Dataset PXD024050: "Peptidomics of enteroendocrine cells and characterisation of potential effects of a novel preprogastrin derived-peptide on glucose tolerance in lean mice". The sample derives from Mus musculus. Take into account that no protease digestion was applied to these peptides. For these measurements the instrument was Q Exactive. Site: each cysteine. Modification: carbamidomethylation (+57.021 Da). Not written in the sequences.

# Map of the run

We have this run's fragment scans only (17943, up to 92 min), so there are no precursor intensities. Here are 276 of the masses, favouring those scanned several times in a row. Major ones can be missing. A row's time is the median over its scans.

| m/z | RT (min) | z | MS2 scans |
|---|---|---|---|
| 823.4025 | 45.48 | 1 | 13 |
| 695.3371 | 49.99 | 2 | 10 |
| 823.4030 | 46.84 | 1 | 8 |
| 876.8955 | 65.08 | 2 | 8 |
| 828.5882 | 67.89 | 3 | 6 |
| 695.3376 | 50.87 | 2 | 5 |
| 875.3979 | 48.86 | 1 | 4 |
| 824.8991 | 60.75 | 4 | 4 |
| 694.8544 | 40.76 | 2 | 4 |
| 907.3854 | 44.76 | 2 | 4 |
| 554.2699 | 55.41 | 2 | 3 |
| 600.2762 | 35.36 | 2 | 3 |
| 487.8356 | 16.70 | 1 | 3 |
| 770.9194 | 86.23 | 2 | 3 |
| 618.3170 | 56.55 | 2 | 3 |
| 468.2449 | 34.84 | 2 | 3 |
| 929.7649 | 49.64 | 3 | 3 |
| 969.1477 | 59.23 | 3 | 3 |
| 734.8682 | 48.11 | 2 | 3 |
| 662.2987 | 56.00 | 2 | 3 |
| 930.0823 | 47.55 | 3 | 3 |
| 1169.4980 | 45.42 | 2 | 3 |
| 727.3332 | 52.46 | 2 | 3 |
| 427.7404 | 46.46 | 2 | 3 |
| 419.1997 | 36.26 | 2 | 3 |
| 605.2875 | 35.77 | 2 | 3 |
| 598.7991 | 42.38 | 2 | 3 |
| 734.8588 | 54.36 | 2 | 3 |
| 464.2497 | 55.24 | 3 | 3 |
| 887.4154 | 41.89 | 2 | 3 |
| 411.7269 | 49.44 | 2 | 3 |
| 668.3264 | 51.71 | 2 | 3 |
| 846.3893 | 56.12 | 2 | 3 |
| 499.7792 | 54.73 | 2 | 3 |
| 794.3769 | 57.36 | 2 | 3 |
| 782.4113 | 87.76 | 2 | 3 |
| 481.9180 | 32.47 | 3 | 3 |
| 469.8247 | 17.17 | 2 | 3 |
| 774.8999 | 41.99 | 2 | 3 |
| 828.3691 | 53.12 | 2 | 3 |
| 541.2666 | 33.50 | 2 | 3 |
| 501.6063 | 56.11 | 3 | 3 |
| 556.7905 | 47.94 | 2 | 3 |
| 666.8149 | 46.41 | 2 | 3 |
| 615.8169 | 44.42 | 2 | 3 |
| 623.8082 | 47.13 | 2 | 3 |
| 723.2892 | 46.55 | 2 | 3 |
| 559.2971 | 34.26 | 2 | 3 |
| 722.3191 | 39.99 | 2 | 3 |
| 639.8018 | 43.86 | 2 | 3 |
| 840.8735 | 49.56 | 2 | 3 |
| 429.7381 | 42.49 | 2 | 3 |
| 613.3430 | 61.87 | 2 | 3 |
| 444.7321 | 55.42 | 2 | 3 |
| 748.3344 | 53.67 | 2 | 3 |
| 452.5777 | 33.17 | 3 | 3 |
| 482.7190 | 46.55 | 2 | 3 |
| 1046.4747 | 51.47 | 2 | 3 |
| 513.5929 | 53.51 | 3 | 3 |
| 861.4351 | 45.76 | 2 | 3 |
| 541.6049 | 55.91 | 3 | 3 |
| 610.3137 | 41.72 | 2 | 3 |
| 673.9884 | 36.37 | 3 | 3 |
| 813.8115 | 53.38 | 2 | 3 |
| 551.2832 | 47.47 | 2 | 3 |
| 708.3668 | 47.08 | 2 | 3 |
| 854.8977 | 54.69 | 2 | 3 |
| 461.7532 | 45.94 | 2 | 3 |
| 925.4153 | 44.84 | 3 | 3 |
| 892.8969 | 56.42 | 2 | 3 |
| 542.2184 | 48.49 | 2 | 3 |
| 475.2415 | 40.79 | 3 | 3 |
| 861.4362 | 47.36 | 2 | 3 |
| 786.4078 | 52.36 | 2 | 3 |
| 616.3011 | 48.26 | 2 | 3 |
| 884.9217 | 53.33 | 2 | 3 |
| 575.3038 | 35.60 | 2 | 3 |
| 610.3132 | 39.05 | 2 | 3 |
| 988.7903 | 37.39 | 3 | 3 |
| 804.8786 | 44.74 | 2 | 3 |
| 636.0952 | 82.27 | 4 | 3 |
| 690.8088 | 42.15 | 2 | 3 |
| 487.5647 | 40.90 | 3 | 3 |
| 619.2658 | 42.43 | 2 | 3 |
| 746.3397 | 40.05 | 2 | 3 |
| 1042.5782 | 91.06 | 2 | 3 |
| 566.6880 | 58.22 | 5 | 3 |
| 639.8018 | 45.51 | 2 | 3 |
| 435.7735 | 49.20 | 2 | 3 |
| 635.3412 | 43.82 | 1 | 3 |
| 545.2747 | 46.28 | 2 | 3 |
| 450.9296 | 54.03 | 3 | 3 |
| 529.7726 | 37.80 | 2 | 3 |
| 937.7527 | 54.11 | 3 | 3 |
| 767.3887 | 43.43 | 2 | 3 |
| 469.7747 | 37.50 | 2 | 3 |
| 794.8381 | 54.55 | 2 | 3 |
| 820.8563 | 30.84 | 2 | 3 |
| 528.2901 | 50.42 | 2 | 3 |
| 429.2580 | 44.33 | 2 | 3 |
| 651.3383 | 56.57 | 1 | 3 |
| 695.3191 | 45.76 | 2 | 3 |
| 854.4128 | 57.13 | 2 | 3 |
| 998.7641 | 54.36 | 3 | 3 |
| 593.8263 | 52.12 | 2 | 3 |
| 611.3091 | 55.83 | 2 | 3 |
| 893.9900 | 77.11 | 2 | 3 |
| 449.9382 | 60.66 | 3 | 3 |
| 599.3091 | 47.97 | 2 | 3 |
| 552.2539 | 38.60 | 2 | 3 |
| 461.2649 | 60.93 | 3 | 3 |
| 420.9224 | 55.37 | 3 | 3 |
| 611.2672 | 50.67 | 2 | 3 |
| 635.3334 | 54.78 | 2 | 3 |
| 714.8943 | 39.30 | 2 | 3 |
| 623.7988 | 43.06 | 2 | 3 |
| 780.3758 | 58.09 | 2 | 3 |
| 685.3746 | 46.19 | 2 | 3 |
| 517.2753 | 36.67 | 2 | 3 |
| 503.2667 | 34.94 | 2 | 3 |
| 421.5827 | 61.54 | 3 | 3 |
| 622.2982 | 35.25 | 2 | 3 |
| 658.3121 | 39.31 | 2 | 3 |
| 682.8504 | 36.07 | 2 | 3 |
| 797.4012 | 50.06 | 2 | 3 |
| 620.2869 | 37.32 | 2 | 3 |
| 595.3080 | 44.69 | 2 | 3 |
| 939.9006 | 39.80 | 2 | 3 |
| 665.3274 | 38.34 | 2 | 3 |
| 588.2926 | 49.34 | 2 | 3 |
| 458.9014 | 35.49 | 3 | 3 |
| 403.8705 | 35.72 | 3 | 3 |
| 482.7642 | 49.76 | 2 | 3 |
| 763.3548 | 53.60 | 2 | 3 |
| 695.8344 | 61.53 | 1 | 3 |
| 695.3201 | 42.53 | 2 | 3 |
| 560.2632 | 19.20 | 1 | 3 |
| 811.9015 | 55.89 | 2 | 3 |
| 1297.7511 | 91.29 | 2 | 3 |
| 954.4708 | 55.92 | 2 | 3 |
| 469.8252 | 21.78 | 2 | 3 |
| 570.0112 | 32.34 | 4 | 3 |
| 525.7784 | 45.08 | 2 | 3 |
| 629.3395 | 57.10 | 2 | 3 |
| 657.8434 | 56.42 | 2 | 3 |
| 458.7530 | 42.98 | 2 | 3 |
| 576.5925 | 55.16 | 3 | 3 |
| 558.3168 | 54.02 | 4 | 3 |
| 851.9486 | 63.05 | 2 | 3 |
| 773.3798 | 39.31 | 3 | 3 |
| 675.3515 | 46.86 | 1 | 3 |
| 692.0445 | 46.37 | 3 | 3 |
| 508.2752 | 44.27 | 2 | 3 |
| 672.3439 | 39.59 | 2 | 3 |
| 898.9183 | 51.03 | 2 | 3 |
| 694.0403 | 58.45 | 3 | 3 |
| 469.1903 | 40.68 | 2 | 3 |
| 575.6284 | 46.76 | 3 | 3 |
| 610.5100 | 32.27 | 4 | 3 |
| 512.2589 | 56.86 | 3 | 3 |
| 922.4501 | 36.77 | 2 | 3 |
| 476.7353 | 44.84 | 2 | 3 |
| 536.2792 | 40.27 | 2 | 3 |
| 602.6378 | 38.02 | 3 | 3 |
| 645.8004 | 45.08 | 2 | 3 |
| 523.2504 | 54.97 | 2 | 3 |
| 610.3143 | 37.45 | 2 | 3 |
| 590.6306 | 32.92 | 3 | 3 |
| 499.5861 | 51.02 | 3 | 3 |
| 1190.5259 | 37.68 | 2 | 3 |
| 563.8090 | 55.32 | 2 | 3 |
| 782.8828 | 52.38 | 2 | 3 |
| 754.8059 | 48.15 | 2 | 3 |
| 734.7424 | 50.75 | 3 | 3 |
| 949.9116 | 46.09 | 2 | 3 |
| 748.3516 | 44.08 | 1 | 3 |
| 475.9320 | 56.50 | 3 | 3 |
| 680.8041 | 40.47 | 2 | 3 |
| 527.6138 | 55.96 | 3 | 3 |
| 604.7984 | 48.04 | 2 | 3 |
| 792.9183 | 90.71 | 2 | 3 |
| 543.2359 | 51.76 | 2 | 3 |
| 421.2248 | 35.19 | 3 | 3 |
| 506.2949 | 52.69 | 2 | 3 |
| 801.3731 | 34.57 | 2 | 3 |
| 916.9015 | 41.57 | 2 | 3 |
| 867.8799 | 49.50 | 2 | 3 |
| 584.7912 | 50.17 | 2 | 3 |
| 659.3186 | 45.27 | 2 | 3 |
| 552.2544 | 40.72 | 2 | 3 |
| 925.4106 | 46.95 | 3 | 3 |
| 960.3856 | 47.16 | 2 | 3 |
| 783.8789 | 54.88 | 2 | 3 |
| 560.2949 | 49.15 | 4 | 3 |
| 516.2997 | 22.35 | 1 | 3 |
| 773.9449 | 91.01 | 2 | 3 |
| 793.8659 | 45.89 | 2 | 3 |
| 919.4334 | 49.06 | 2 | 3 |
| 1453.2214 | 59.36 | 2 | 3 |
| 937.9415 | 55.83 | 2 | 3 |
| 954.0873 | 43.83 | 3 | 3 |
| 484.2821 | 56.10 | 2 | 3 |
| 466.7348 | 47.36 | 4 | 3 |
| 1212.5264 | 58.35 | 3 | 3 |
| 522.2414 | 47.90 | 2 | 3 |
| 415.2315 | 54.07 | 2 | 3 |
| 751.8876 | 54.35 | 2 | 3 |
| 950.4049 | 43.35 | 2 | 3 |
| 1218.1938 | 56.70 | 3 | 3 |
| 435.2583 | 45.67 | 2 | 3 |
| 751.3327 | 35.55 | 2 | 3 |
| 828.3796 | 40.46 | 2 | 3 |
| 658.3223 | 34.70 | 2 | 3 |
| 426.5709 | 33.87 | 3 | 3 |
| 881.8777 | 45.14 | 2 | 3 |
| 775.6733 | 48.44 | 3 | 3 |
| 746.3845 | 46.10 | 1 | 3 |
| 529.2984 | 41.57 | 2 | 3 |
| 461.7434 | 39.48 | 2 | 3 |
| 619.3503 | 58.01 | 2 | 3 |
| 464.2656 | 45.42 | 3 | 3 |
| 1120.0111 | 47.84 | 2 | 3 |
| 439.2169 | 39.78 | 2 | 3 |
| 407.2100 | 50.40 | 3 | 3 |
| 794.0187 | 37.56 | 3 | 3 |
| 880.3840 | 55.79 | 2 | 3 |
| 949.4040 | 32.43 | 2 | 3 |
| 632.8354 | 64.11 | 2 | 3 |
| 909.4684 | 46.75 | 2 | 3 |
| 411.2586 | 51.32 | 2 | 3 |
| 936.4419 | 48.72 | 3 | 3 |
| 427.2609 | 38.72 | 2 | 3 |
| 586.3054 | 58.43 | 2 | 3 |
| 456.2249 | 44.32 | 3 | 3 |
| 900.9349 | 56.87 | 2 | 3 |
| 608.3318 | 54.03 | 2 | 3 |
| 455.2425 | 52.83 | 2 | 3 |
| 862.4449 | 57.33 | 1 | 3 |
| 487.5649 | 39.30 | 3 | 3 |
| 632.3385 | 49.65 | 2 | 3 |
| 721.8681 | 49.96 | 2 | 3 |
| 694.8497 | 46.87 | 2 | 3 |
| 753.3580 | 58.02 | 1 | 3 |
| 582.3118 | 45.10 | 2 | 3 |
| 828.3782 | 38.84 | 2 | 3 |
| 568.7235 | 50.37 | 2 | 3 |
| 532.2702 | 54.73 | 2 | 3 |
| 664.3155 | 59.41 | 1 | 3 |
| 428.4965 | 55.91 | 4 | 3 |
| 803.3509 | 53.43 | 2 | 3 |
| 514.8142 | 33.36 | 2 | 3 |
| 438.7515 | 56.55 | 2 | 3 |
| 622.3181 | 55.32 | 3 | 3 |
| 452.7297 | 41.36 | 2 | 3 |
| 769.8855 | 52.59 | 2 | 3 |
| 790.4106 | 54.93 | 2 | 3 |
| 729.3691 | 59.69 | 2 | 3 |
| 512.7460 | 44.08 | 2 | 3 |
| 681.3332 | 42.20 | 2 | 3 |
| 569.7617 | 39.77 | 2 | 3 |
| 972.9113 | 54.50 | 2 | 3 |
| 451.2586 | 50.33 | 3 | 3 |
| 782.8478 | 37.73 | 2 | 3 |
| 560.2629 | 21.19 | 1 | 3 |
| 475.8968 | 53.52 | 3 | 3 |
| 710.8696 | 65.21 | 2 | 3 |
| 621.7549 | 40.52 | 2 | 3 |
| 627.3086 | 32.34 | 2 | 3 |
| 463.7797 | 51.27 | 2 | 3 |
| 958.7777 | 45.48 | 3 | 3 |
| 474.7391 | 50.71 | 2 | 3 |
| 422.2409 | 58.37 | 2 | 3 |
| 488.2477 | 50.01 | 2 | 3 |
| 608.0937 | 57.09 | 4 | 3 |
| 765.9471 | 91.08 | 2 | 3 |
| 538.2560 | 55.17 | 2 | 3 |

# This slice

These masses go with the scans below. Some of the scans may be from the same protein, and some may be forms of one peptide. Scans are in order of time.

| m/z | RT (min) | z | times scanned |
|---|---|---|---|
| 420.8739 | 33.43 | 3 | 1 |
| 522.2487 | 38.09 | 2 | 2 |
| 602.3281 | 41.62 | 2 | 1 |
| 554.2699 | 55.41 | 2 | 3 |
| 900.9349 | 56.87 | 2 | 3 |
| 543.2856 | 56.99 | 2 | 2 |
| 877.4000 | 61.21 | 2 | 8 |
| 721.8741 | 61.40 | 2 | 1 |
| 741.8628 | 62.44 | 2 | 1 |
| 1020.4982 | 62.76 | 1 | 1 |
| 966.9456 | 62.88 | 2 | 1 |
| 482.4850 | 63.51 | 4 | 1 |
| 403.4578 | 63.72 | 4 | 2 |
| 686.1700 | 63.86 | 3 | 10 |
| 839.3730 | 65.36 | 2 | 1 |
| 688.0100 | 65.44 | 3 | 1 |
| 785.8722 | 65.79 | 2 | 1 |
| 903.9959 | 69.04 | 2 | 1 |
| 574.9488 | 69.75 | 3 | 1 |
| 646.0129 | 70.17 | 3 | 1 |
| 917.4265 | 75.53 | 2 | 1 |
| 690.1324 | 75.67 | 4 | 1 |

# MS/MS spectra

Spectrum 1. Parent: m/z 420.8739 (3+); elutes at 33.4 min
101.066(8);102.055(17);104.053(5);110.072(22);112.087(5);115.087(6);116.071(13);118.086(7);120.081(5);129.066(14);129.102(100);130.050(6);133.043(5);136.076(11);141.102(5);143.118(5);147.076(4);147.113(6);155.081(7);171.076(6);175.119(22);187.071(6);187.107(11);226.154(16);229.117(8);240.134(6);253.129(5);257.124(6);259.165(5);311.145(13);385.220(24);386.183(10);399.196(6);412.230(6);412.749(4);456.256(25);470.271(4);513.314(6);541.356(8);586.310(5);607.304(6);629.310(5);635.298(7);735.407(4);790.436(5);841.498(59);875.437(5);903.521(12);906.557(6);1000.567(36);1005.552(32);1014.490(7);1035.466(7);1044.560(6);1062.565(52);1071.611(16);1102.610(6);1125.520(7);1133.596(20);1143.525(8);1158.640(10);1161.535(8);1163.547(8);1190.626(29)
Peptide call: PKCPKCDKEV
Confidence in the match: medium
Protein: Cysteine-rich protein 1 (Crip1, P63254), if the peptide is right
Labelled peaks:
102.06 → immonium E
118.09 → y1
133.04 → immonium C(cam)
226.15 → b2
229.12 → y2-H2O
386.18 → b3
875.44 → y7
1014.49 → b8
1035.47 → y8
1125.52 → b9-H2O
1143.53 → b9
1163.55 → y9
Looks chimeric with: AGAGGSGSRISVSR (3+, m/z 421.22): b2 129.07, y1 175.12, b4 257.12, y11 1062.57, y12 1133.60, y13 1190.63

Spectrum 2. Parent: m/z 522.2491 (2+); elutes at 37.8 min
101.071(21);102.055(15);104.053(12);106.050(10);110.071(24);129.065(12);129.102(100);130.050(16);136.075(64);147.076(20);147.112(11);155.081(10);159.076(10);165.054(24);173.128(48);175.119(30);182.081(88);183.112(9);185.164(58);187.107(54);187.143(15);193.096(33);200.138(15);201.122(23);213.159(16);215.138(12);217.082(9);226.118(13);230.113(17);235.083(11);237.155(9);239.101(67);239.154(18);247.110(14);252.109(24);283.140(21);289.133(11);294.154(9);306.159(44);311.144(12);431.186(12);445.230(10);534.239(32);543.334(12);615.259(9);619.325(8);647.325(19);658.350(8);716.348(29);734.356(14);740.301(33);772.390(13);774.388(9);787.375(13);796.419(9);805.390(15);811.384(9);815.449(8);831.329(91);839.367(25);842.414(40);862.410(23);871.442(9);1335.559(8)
Peptide call: NHPGQISAGY
Confidence in the match: fairly high
Protein: Elongation factor 1-alpha 1 (Eef1a1, P10126) (or a close relative)
Labelled peaks:
101.07 → immonium Q
110.07 → immonium H
136.08 → immonium Y
182.08 → y1
235.08 → b2-NH3
239.10 → y2
252.11 → b2
283.14 → internal-PGQ
534.24 → b5
619.33 → a6
647.33 → b6
716.35 → b7-H2O
734.36 → b7
787.38 → b8-H2O
805.39 → b8
862.41 → b9

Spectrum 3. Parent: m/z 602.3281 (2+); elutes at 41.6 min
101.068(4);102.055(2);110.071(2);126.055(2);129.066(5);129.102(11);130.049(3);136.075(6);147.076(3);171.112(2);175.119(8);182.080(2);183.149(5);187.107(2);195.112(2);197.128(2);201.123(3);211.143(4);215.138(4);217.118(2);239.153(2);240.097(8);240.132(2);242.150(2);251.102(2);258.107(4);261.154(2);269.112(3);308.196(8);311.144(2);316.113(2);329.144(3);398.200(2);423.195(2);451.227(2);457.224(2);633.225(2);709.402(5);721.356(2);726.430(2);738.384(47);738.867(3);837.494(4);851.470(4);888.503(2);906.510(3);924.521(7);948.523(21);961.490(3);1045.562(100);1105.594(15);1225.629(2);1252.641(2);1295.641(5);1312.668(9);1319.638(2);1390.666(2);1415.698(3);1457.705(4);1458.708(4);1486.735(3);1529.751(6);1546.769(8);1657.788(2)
Peptide call: SAPPIPSRPGPQ
Confidence in the match: high
Protein: Dynamin-2 (Dnm2, P39054)
Labelled peaks:
129.07 → y1-H2O
130.05 → y1-NH3
147.08 → y1
183.15 → internal-PI-CO
195.11 → internal-PP
211.14 → internal-PI
308.20 → internal-PPI
398.20 → y4
721.36 → y7-NH3
738.38 → y7
851.47 → y8
948.52 → y9
1045.56 → y10

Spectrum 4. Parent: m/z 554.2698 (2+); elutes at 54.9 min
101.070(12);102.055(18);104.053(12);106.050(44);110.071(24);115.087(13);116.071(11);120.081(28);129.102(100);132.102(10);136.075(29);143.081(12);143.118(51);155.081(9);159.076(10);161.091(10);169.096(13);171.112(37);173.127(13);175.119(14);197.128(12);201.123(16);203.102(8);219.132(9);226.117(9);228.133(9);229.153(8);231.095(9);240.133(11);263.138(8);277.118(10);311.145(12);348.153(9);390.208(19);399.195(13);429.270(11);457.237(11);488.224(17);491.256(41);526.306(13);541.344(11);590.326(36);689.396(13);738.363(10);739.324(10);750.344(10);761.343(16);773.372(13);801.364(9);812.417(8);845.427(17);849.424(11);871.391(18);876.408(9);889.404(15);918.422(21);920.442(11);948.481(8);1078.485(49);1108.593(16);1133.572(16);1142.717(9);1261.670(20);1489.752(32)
Peptide call: AAGVGEFEAGIS
Confidence in the match: fairly high
Protein: Elongation factor 1-alpha 1 (Eef1a1, P10126) (or a close relative)
Labelled peaks:
102.06 → immonium E
106.05 → y1
115.09 → a2
120.08 → immonium F
143.08 → b2
201.12 → y2-H2O
219.13 → y2
761.34 → b8
871.39 → b10-H2O
889.40 → b10

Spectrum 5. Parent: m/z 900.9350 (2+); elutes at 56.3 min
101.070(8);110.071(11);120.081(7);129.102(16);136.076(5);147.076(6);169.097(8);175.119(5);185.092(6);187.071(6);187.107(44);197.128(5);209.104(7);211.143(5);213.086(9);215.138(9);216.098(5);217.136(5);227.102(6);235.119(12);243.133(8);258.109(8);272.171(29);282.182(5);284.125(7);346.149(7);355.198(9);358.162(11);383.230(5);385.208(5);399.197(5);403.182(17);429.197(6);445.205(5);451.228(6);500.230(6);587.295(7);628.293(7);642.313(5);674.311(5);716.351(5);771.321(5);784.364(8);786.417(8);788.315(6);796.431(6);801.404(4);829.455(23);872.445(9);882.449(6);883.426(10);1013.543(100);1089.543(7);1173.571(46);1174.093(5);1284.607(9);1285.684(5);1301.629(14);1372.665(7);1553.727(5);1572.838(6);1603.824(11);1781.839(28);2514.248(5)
Peptide call: LEDAAQCPSPPSYIPR
Confidence in the match: high
Protein: UDP-glucuronosyltransferase 1A7 (Ugt1a7, Q6ZQM8)
Labelled peaks:
101.07 → immonium Q
136.08 → immonium Y
175.12 → y1
185.09 → internal-PS
187.07 → internal-DA
211.14 → internal-IP
215.14 → a2
243.13 → b2
258.11 → internal-DAA
272.17 → y2
358.16 → b3
429.20 → b4
445.21 → internal-PPSY
500.23 → b5
587.30 → y10++
628.29 → b6
642.31 → y11-H2O++
829.46 → y7
1013.54 → y9
1173.57 → y10
1284.61 → y11-NH3
1301.63 → y11
1372.67 → y12

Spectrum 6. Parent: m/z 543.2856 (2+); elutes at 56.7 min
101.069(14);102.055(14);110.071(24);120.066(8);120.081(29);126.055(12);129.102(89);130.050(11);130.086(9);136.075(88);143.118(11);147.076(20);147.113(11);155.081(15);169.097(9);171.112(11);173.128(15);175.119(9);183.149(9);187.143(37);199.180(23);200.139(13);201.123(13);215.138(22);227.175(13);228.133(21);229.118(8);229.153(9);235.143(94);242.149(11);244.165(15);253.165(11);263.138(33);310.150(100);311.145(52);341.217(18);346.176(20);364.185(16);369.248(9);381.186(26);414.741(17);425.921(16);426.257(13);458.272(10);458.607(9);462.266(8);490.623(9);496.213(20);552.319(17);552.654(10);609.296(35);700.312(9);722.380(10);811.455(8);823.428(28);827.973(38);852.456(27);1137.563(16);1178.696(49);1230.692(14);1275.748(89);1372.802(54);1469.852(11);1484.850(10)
Peptide call: YVTIIDAPGH
Confidence in the match: high
Protein: Elongation factor 1-alpha 1 (Eef1a1, P10126)
Labelled peaks:
110.07 → immonium H
136.08 → immonium Y
235.14 → a2
263.14 → b2
310.15 → y3
346.18 → b3-H2O
364.19 → b3
381.19 → y4
496.21 → y5
609.30 → y6
722.38 → y7
823.43 → y8

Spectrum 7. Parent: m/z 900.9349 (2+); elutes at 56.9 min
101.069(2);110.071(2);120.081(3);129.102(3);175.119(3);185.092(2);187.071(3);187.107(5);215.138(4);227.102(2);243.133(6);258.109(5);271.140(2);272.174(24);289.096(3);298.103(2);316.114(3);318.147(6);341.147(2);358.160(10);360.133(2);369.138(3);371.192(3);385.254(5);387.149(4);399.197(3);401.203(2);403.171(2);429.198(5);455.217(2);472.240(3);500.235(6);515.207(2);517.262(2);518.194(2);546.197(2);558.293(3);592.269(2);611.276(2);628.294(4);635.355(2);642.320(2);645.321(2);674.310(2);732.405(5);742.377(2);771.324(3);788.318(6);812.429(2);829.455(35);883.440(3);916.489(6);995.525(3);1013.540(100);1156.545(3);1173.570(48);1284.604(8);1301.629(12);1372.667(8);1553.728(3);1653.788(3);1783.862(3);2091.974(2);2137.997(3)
The same precursor as scan 5. Shared peaks include that scan's b6, y1, y2, y7, y9, y10, y11 and y12.
Peptide call: LEDAAQCPSPPSYIPR
Confidence in the match: high
Protein: UDP-glucuronosyltransferase 1A7 (Ugt1a7, Q6ZQM8)
Labelled peaks:
175.12 → y1
185.09 → internal-PS
187.07 → internal-DA
215.14 → a2
243.13 → b2
258.11 → internal-DAA
271.14 → internal-AAQ
272.17 → y2
289.10 → internal-QC
298.10 → internal-EDA-H2O
316.11 → internal-EDA
358.16 → b3
360.13 → internal-AQC
385.25 → y3
387.15 → internal-EDAA
401.20 → a4
429.20 → b4
472.24 → a5
500.24 → b5
558.29 → internal-PPSYI
628.29 → b6
635.36 → y5
642.32 → y11-H2O++
732.41 → y6
788.32 → b7
812.43 → y7-NH3
829.46 → y7
916.49 → y8
995.53 → y9-H2O
1013.54 → y9
1156.55 → y10-NH3
1173.57 → y10
1284.60 → y11-NH3
1301.63 → y11
1372.67 → y12

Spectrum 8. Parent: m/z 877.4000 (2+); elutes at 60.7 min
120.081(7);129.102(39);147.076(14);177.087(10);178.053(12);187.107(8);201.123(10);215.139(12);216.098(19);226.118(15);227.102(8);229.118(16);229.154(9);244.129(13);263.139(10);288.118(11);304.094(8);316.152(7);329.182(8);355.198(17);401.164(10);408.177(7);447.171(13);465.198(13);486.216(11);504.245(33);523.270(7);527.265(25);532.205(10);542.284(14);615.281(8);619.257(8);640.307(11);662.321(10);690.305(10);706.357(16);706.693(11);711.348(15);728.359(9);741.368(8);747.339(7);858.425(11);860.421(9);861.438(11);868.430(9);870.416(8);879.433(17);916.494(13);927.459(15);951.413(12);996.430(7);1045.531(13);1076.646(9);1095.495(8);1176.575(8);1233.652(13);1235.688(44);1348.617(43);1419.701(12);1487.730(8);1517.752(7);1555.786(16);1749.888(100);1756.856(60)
Peptide call: unidentified
A peptide near this m/z would explain some peaks: SQLKTVCVEMGDVESA (2+, m/z 876.91): y2 177.09, b2 216.10, b3 329.18, b8 916.49, b9 1045.53, b10 1176.58, b12 1348.62

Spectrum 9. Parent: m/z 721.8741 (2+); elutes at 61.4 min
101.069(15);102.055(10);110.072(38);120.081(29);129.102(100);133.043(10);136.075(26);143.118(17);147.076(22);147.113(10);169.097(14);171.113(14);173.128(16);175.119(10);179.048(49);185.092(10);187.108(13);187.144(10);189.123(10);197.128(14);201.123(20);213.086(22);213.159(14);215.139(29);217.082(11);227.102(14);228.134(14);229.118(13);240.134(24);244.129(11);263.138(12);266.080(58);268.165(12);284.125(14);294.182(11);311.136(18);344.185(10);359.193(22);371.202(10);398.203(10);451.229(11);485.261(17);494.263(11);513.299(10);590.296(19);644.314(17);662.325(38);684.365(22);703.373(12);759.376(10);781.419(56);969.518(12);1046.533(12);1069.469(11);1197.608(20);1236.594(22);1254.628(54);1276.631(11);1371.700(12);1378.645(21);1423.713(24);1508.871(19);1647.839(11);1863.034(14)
Peptide call: GSGGQKFPPLGGGGGIG
Confidence in the match: fairly high
Protein: Splicing factor, proline- and glutamine-rich (Sfpq, Q8VIJ6)
Labelled peaks:
101.07 → immonium Q
120.08 → immonium F
171.11 → y2-H2O
189.12 → y2
228.13 → y3-H2O
268.17 → internal-PLG
371.20 → internal-GGQK
485.26 → b10++
590.30 → b14-H2O++
644.31 → b7-H2O
662.33 → b7
684.37 → y9
759.38 → b8
781.42 → y10
969.52 → b10
1197.61 → b14
1254.63 → b15

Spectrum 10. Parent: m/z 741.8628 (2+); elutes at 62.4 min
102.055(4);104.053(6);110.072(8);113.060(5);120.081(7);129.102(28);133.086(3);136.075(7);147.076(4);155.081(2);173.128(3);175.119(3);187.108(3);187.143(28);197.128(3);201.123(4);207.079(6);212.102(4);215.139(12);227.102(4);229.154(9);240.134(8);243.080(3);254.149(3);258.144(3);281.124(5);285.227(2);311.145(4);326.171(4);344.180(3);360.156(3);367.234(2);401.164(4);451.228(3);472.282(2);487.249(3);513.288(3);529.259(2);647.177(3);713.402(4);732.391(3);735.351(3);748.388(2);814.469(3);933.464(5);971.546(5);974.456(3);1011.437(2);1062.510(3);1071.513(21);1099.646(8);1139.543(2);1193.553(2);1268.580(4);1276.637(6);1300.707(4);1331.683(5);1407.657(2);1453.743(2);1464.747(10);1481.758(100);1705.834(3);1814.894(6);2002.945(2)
Peptide call: TIEKFEKEAAEMG
Confidence in the match: high
Protein: Elongation factor 1-alpha 1 (Eef1a1, P10126) (or a close relative)
Labelled peaks:
102.06 → immonium E
104.05 → immonium M
120.08 → immonium F
187.14 → a2
197.13 → b2-H2O
207.08 → y2
215.14 → b2
326.17 → b3-H2O
344.18 → b3
401.16 → internal-EAAE
472.28 → b4
748.39 → b6
1011.44 → y9
1139.54 → y10
1268.58 → y11
1276.64 → b11

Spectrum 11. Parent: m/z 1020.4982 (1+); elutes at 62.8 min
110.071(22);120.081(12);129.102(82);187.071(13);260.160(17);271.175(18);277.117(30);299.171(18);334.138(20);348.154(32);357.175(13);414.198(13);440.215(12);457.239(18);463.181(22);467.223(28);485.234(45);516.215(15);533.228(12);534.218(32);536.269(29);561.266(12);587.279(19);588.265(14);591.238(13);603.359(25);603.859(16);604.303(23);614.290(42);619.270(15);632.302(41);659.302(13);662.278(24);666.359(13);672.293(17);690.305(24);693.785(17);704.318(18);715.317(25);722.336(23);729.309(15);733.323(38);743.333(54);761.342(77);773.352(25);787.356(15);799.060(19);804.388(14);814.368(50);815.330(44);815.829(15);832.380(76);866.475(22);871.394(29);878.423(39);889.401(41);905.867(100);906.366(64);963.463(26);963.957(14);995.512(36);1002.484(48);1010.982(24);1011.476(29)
Peptide call: AAGVGEFEAGI
Confidence in the match: high
Protein: Elongation factor 1-alpha 1 (Eef1a1, P10126) (or a close relative)
Labelled peaks:
120.08 → immonium F
260.16 → y3
271.18 → a4
299.17 → b4
334.14 → internal-GEF
348.15 → internal-FEA
457.24 → a6
463.18 → internal-GEFE
467.22 → b6-H2O
485.23 → b6
536.27 → y5
604.30 → a7
614.29 → b7-H2O
632.30 → b7
704.32 → y7-H2O
722.34 → y7
743.33 → b8-H2O
761.34 → b8
804.39 → a9
814.37 → b9-H2O
832.38 → b9
871.39 → b10-H2O
878.42 → y9
889.40 → b10
1002.48 → precursor-H2O

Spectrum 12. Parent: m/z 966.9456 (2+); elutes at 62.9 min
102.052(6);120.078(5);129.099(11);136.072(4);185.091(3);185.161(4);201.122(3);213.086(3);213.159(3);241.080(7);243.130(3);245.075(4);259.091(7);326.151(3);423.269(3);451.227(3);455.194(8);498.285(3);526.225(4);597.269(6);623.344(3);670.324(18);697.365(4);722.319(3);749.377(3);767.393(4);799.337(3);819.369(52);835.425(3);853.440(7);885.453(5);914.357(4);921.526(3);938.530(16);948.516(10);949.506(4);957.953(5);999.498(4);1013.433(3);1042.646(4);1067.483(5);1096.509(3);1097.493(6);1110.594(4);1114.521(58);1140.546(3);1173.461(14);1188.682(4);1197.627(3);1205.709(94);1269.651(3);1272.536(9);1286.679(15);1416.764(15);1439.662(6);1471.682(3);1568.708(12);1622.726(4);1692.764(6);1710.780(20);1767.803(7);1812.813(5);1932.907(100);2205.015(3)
Peptide call: RGNVAGDSKNDPPMEAAGF
Confidence in the match: high
Protein: Elongation factor 1-alpha 1 (Eef1a1, P10126)
Labelled peaks:
326.15 → internal-PPM
455.19 → internal-PPME
597.27 → internal-PPMEAA
670.32 → b7
722.32 → y7
819.37 → y8
885.45 → b9
999.50 → b10
1096.51 → b11-H2O
1097.49 → b11-NH3
1114.52 → b11
1439.66 → b14
1568.71 → b15
1622.73 → b16-NH3
1692.76 → b17-H2O
1710.78 → b17
1767.80 → b18

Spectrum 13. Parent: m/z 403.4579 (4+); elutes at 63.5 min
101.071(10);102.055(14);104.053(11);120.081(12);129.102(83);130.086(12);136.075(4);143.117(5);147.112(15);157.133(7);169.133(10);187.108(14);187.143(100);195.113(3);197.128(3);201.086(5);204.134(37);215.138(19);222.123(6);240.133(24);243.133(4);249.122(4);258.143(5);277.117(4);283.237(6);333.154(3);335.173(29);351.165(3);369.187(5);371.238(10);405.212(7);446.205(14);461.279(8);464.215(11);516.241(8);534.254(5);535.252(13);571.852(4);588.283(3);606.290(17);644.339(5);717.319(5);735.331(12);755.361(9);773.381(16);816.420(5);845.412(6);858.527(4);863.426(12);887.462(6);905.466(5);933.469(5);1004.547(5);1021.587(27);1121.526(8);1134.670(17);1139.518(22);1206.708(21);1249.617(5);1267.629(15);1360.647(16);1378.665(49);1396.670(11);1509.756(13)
Against scan 10, this peptide measures about 128.09 Da heavier. The peaks in common include scan 10's b2. Shifted by that mass: that scan's y2 to 335.17 (y3 here), y10 to 1267.63 (y11 here), y11 to 1396.67 (y12 here).
Peptide call: TIEKFEKEAAEMGK
Confidence in the match: high
Protein: Elongation factor 1-alpha 1 (Eef1a1, P10126) (or a close relative)
Labelled peaks:
102.06 → immonium E
104.05 → immonium M
120.08 → immonium F
129.10 → y1-H2O
130.09 → y1-NH3
147.11 → y1
187.11 → y2-NH3
187.14 → a2
197.13 → b2-H2O
201.09 → internal-EA
204.13 → y2
215.14 → b2
240.13 → internal-EK-H2O
243.13 → internal-IE
249.12 → internal-FE-CO
258.14 → internal-EK
277.12 → internal-FE
335.17 → y3
405.21 → internal-EKF
446.21 → y4-H2O
464.22 → y4
534.25 → internal-EKFE
535.25 → y5
588.28 → y6-H2O
606.29 → y6
717.32 → y7-H2O
735.33 → y7
845.41 → y8-H2O
863.43 → y8
1121.53 → y10-H2O
1249.62 → y11-H2O
1267.63 → y11
1378.67 → y12-H2O
1396.67 → y12
1509.76 → y13

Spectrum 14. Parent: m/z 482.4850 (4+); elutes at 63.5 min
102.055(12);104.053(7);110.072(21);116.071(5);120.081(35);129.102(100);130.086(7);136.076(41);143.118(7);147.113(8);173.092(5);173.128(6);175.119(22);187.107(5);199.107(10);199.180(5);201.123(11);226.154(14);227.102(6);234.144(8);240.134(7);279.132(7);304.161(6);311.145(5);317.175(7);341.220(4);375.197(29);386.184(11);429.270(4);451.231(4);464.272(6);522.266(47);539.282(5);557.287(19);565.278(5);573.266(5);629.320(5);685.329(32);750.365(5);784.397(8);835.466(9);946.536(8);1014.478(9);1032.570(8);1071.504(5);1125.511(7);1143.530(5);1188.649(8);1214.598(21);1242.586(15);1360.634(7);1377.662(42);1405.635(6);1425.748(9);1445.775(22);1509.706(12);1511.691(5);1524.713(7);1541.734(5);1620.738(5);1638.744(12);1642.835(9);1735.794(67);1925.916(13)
Peptide call: PKCPKCDKEVYFAER
Confidence in the match: high
Protein: Cysteine-rich protein 1 (Crip1, P63254)
Labelled peaks:
102.06 → immonium E
120.08 → immonium F
136.08 → immonium Y
175.12 → y1
226.15 → b2
304.16 → y2
375.20 → y3
386.18 → b3
522.27 → y4
685.33 → y5
784.40 → y6
1014.48 → b8
1125.51 → b9-H2O
1143.53 → b9
1214.60 → a10
1242.59 → b10
1524.71 → y12-NH3
1541.73 → y12
1735.79 → b14-NH3

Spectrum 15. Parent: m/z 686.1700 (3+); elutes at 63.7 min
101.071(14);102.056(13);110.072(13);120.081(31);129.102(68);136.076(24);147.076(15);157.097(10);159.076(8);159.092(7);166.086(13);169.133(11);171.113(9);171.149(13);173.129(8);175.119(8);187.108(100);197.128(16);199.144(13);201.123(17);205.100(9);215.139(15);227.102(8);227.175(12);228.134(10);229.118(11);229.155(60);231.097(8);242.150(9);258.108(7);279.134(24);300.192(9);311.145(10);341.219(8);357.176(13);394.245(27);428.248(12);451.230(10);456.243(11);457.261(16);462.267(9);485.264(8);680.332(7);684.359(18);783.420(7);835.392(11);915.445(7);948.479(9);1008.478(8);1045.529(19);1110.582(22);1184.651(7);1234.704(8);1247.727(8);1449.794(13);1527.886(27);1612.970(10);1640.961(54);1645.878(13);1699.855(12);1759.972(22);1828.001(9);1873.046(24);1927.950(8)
Peptide call: unassigned

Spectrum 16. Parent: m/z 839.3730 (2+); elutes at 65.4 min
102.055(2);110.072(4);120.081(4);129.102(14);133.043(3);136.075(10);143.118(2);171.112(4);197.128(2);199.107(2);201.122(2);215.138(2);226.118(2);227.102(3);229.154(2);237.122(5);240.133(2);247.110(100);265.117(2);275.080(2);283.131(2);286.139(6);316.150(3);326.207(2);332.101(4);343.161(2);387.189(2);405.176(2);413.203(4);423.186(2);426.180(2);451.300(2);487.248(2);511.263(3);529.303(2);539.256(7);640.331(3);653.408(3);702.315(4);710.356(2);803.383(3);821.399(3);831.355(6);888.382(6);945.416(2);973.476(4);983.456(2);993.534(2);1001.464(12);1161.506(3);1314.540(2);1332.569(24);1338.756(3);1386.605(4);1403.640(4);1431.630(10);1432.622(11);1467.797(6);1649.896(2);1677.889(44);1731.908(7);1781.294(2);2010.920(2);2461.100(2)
Peptide call: SGSHGIYEGICNGVPM
Confidence in the match: high
Protein: UDP-glucuronosyltransferase 1A7 (Ugt1a7, Q6ZQM8) (or a close relative)
Labelled peaks:
102.06 → immonium E
110.07 → immonium H
133.04 → immonium C(cam)
136.08 → immonium Y
143.12 → internal-GI-CO
171.11 → internal-GI
197.13 → internal-VP
247.11 → y2
275.08 → internal-CN
332.10 → internal-CNG
426.18 → b5
511.26 → a6
539.26 → b6
702.32 → b7
831.36 → b8
888.38 → b9
973.48 → a10
983.46 → b10-H2O
1001.46 → b10
1161.51 → b11
1314.54 → b13-H2O
1332.57 → b13
1403.64 → a14
1431.63 → b14
1432.62 → b14 iso1

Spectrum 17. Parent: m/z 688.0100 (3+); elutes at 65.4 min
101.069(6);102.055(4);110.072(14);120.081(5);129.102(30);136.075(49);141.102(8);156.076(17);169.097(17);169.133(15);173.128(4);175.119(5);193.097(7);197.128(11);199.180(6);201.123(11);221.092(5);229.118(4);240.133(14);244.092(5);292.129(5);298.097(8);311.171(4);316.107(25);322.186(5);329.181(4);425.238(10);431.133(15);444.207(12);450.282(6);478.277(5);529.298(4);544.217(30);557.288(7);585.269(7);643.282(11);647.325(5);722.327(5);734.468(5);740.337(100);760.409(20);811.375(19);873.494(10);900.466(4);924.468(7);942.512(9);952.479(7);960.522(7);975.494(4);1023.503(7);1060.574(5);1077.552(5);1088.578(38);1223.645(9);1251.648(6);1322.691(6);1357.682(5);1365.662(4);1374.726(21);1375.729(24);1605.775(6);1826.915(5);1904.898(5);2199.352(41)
Peptide call: ILNHPGQISAGYAPVLDCH
Confidence in the match: high
Protein: Elongation factor 1-alpha 1 (Eef1a1, P10126)
Labelled peaks:
101.07 → immonium Q
110.07 → immonium H
136.08 → immonium Y
141.10 → internal-AP-CO
156.08 → y1
169.10 → internal-AP
169.13 → internal-PV-CO
173.13 → internal-IS-CO
193.10 → internal-GY-CO
197.13 → internal-PV
199.18 → a2
201.12 → internal-IS
221.09 → internal-GY
229.12 → internal-LD
292.13 → internal-AGY
298.10 → y2-H2O
311.17 → internal-QIS-H2O
316.11 → y2
329.18 → internal-QIS
425.24 → internal-PVLD
431.13 → y3
450.28 → a4
478.28 → b4
544.22 → y4
585.27 → internal-PVLDC
643.28 → y5
722.33 → y6-H2O
740.34 → y6
760.41 → b7
811.38 → y7
873.49 → b8
942.51 → b9-H2O
960.52 → b9
1088.58 → b11
1223.65 → a12
1251.65 → b12
1322.69 → b13

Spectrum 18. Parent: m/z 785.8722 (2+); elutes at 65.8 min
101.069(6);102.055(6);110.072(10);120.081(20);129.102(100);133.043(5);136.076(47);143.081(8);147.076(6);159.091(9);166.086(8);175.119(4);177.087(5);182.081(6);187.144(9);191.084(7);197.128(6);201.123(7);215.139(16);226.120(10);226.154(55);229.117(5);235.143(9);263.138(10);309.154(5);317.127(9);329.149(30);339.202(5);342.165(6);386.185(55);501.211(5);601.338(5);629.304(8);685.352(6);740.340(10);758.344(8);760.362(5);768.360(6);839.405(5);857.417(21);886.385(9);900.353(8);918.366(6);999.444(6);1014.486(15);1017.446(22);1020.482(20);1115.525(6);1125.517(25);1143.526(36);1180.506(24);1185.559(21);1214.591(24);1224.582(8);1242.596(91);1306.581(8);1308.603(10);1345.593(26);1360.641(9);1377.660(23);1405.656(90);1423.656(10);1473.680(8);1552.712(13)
Compared with scan 14, the neutral mass is about 356.18 Da lighter. Shared peaks include scan 14's b2, b3, b8, b9 and b10. Moved by the same mass: that scan's y4 to 166.09 (y1 here), y5 to 329.15 (y2 here), y12 to 1185.56 (y9 here).
Peptide call: PKCPKCDKEVYF
Confidence in the match: high
Protein: Cysteine-rich protein 1 (Crip1, P63254)
Labelled peaks:
102.06 → immonium E
120.08 → immonium F
133.04 → immonium C(cam)
136.08 → immonium Y
166.09 → y1
201.12 → internal-EV-CO
226.15 → b2
229.12 → internal-EV
235.14 → internal-VY-CO
263.14 → internal-VY
329.15 → y2
386.19 → b3
501.21 → internal-PKCD
629.30 → internal-PKCDK
685.35 → y5
758.34 → internal-PKCDKE
886.39 → b7
1014.49 → b8
1115.53 → a9
1125.52 → b9-H2O
1143.53 → b9
1185.56 → y9
1214.59 → a10
1224.58 → b10-H2O
1242.60 → b10
1345.59 → y10
1377.66 → a11
1405.66 → b11
1473.68 → y11

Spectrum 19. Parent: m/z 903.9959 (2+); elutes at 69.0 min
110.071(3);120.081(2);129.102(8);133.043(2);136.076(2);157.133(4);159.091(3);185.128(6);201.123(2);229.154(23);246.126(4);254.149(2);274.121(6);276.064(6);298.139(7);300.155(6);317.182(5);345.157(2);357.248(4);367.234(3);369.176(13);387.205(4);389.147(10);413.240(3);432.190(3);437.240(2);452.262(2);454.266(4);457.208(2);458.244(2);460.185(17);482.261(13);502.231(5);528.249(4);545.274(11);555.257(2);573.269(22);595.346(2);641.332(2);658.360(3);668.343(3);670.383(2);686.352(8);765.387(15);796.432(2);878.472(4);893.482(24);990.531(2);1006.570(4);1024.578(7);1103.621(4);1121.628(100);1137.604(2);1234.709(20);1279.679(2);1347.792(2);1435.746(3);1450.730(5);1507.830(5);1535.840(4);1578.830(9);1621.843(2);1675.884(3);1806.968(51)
Peptide call: ALDCILPPTRPTDKPL
Confidence in the match: high
Protein: Elongation factor 1-alpha 1 (Eef1a1, P10126)
Labelled peaks:
133.04 → immonium C(cam)
157.13 → a2
185.13 → b2
229.15 → y2
246.13 → internal-CI-CO
274.12 → internal-CI
276.06 → internal-DC
300.16 → b3
357.25 → y3
387.21 → internal-CIL
389.15 → internal-LDC
432.19 → a4
452.26 → internal-PPTR
454.27 → y4-H2O
460.19 → b4
502.23 → internal-LDCI
545.27 → a5
555.26 → b5-H2O
573.27 → b5
658.36 → a6
668.34 → b6-H2O
686.35 → b6
1006.57 → y9-H2O
1024.58 → y9
1103.62 → y10-H2O
1121.63 → y10
1137.60 → b10
1234.71 → y11
1347.79 → y12
1450.73 → b13
1507.83 → y13
1578.83 → b14
1675.88 → b15
1806.97 → precursor

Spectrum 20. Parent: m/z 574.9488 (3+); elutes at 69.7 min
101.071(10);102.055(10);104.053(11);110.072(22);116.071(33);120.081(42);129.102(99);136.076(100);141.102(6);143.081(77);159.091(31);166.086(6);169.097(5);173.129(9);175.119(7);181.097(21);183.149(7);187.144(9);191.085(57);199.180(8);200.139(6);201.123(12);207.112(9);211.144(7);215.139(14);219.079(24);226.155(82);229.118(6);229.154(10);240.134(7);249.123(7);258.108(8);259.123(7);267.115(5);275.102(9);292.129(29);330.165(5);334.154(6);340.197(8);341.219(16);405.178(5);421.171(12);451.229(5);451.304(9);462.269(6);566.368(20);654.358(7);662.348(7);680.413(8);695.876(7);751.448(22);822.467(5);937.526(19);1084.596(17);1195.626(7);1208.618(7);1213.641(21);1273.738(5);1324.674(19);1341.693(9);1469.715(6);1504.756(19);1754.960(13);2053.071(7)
Peptide call: SMYQEFWANPKPKP
Confidence in the match: high
Protein: HIG1 domain family member 1A, mitochondrial (Higd1a, Q9JLR9)
Labelled peaks:
101.07 → immonium Q
102.06 → immonium E
104.05 → immonium M
116.07 → y1
120.08 → immonium F
136.08 → immonium Y
159.09 → immonium W
191.09 → a2
219.08 → b2
226.16 → y2-H2O
258.11 → internal-QE
292.13 → internal-YQ
334.15 → internal-FW
340.20 → internal-NPK
341.22 → y3
405.18 → internal-QEF
421.17 → internal-YQE
451.30 → y4-H2O
566.37 → y5
662.35 → y11-H2O++
680.41 → y6
751.45 → y7
937.53 → y8
1084.60 → y9
1195.63 → y10-H2O
1213.64 → y10
1324.67 → y11-NH3
1341.69 → y11
1504.76 → y12

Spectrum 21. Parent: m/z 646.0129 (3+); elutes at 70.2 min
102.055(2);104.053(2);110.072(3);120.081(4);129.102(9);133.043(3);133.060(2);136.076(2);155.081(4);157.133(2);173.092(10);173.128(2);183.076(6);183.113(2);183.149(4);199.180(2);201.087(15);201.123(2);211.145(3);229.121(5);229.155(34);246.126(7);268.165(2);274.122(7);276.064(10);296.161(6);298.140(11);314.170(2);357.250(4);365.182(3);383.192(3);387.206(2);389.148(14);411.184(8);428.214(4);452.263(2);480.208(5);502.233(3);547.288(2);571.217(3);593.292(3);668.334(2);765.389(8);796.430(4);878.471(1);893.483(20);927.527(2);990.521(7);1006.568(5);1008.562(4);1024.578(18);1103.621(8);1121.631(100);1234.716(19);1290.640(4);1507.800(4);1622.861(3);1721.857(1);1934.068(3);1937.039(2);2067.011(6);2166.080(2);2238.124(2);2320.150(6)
Relative to scan 19, the neutral mass is about 129.04 Da heavier. Shared peaks include scan 19's y2, y3, y9, y10 and y11. Moved by the same mass: scan 19's b2 to 314.17 (b3 here).
Peptide call: EALDCILPPTRPTDKPL
Confidence in the match: high
Protein: Elongation factor 1-alpha 1 (Eef1a1, P10126)
Labelled peaks:
102.06 → a1
133.04 → immonium C(cam)
173.09 → a2
183.08 → b2-H2O
201.09 → b2
211.15 → y2-H2O
229.16 → y2
246.13 → internal-CI-CO
274.12 → internal-CI
276.06 → internal-DC
296.16 → b3-H2O
314.17 → b3
357.25 → y3
387.21 → internal-CIL
389.15 → internal-LDC
411.18 → b4-H2O
452.26 → internal-PPTR
502.23 → internal-LDCI
571.22 → b5-H2O
668.33 → internal-PTRPTD
927.53 → y8
1006.57 → y9-H2O
1024.58 → y9
1103.62 → y10-H2O
1121.63 → y10
1234.72 → y11
1622.86 → y14

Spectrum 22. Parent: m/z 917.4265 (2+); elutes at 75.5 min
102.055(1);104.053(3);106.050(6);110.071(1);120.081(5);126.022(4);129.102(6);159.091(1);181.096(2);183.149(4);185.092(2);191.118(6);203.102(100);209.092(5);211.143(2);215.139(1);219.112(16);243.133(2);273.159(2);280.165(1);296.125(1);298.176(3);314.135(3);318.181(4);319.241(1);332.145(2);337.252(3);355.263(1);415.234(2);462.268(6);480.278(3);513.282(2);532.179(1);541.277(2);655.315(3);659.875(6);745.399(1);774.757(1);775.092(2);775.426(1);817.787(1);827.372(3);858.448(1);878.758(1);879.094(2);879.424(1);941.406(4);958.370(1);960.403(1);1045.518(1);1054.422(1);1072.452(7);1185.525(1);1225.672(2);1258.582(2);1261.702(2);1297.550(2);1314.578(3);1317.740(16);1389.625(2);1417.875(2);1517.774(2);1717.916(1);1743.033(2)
Peptide call: AFVPISGWNGDNMLEPS
Confidence in the match: high
Protein: Elongation factor 1-alpha 1 (Eef1a1, P10126)
Labelled peaks:
102.06 → immonium E
104.05 → immonium M
106.05 → y1
120.08 → immonium F
159.09 → immonium W
183.15 → internal-PI-CO
185.09 → y2-H2O
191.12 → a2
203.10 → y2
211.14 → internal-PI
215.14 → internal-LE-CO
219.11 → b2
243.13 → internal-LE
280.17 → internal-PIS-H2O
298.18 → internal-PIS
314.14 → y3-H2O
318.18 → b3
332.15 → y3
415.23 → b4
541.28 → internal-PISGW
655.32 → internal-PISGWN
858.45 → b8
1258.58 → b12
1389.63 → b13

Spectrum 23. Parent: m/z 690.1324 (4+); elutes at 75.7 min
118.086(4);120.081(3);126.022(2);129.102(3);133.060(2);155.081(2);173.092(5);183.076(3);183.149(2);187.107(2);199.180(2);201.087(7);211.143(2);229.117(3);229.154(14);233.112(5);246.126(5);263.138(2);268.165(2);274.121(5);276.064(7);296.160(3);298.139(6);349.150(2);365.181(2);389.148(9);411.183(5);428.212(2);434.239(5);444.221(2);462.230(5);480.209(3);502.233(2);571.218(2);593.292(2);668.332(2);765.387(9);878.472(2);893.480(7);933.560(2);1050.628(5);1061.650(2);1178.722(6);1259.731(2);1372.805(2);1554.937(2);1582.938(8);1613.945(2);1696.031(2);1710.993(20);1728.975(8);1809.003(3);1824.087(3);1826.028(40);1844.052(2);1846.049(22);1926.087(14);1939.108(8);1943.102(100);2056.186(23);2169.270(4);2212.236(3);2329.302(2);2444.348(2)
Compared with scan 21, the neutral mass is about 821.48 Da heavier. The peaks in common include that scan's b2. Moved by the same mass: that scan's y2 to 1050.63 (y9 here), y3 to 1178.72 (y10 here), y9 to 1846.05 (y16 here), y10 to 1943.10 (y17 here), y11 to 2056.19 (y18 here).
Peptide call: EALDCILPPTRPTDKPLRLPLQDV
Confidence in the match: fairly high
Protein: Elongation factor 1-alpha 1 (Eef1a1, P10126)
Labelled peaks:
118.09 → y1
173.09 → a2
183.08 → b2-H2O
183.15 → internal-LP-CO
201.09 → b2
211.14 → internal-LP
229.12 → internal-LD
233.11 → y2
246.13 → internal-CI-CO
274.12 → internal-CI
276.06 → internal-DC
296.16 → b3-H2O
389.15 → internal-LDC
411.18 → b4-H2O
502.23 → internal-LDCI
571.22 → b5-H2O
668.33 → internal-PTRPTD
1050.63 → y9
1178.72 → y10
1846.05 → y16
1926.09 → y17-NH3
1943.10 → y17
2056.19 → y18
2169.27 → y19
2329.30 → y20

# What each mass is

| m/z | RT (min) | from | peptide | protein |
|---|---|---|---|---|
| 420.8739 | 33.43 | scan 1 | PKCPKCDKEV (uncertain) | Crip1, if the peptide is right |
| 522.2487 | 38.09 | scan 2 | NHPGQISAGY | Eef1a1 (or a close relative) |
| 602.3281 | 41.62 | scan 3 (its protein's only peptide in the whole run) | SAPPIPSRPGPQ | Dnm2 (rests on one peptide) |
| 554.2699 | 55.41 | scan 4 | AAGVGEFEAGIS | Eef1a1 (or a close relative) |
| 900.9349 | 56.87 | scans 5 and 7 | LEDAAQCPSPPSYIPR | Ugt1a7 |
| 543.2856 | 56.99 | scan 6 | YVTIIDAPGH | Eef1a1 |
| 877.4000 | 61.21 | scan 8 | unknown | - |
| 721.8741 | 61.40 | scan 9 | GSGGQKFPPLGGGGGIG | Sfpq |
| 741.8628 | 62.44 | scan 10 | TIEKFEKEAAEMG | Eef1a1 (or a close relative) |
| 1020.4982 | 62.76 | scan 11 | AAGVGEFEAGI | Eef1a1 (or a close relative) |
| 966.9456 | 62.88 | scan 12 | RGNVAGDSKNDPPMEAAGF | Eef1a1 |
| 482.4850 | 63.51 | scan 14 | PKCPKCDKEVYFAER | Crip1 |
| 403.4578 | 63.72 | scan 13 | TIEKFEKEAAEMGK | Eef1a1 (or a close relative) |
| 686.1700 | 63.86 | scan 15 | unknown | - |
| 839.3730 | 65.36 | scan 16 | SGSHGIYEGICNGVPM | Ugt1a7 (or a close relative) |
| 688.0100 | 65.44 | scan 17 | ILNHPGQISAGYAPVLDCH | Eef1a1 |
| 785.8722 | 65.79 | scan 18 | PKCPKCDKEVYF | Crip1 |
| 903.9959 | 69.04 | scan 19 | ALDCILPPTRPTDKPL | Eef1a1 |
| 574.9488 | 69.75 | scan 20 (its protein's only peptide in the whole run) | SMYQEFWANPKPKP | Higd1a (rests on one peptide) |
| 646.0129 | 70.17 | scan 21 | EALDCILPPTRPTDKPL | Eef1a1 |
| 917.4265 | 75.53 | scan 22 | AFVPISGWNGDNMLEPS | Eef1a1 |
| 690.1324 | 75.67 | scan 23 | EALDCILPPTRPTDKPLRLPLQDV | Eef1a1 |

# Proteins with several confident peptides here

- Scans 2, 4, 6, 10, 11, 12, 13, 17, 19, 21, 22 and 23: 12 peptides of Elongation factor 1-alpha 1 (Eef1a1, P10126). These scans cover residues 38-51, 86-95, 117-128, 189-205, 230-253, 322-340 and 346-364 of its 462 residues. 5 of the peptides could also come from a close relative.
- Scans 5, 7 and 16: 2 peptides of UDP-glucuronosyltransferase 1A7 (Ugt1a7, Q6ZQM8). These scans cover residues 178-193 and 371-386 of its 531 residues. 1 of the peptides could also come from a close relative.
- Scans 14 and 18: 2 peptides of Cysteine-rich protein 1 (Crip1, P63254). These scans cover residues 2-16 of its 77 residues. Scan 1 may belong here too.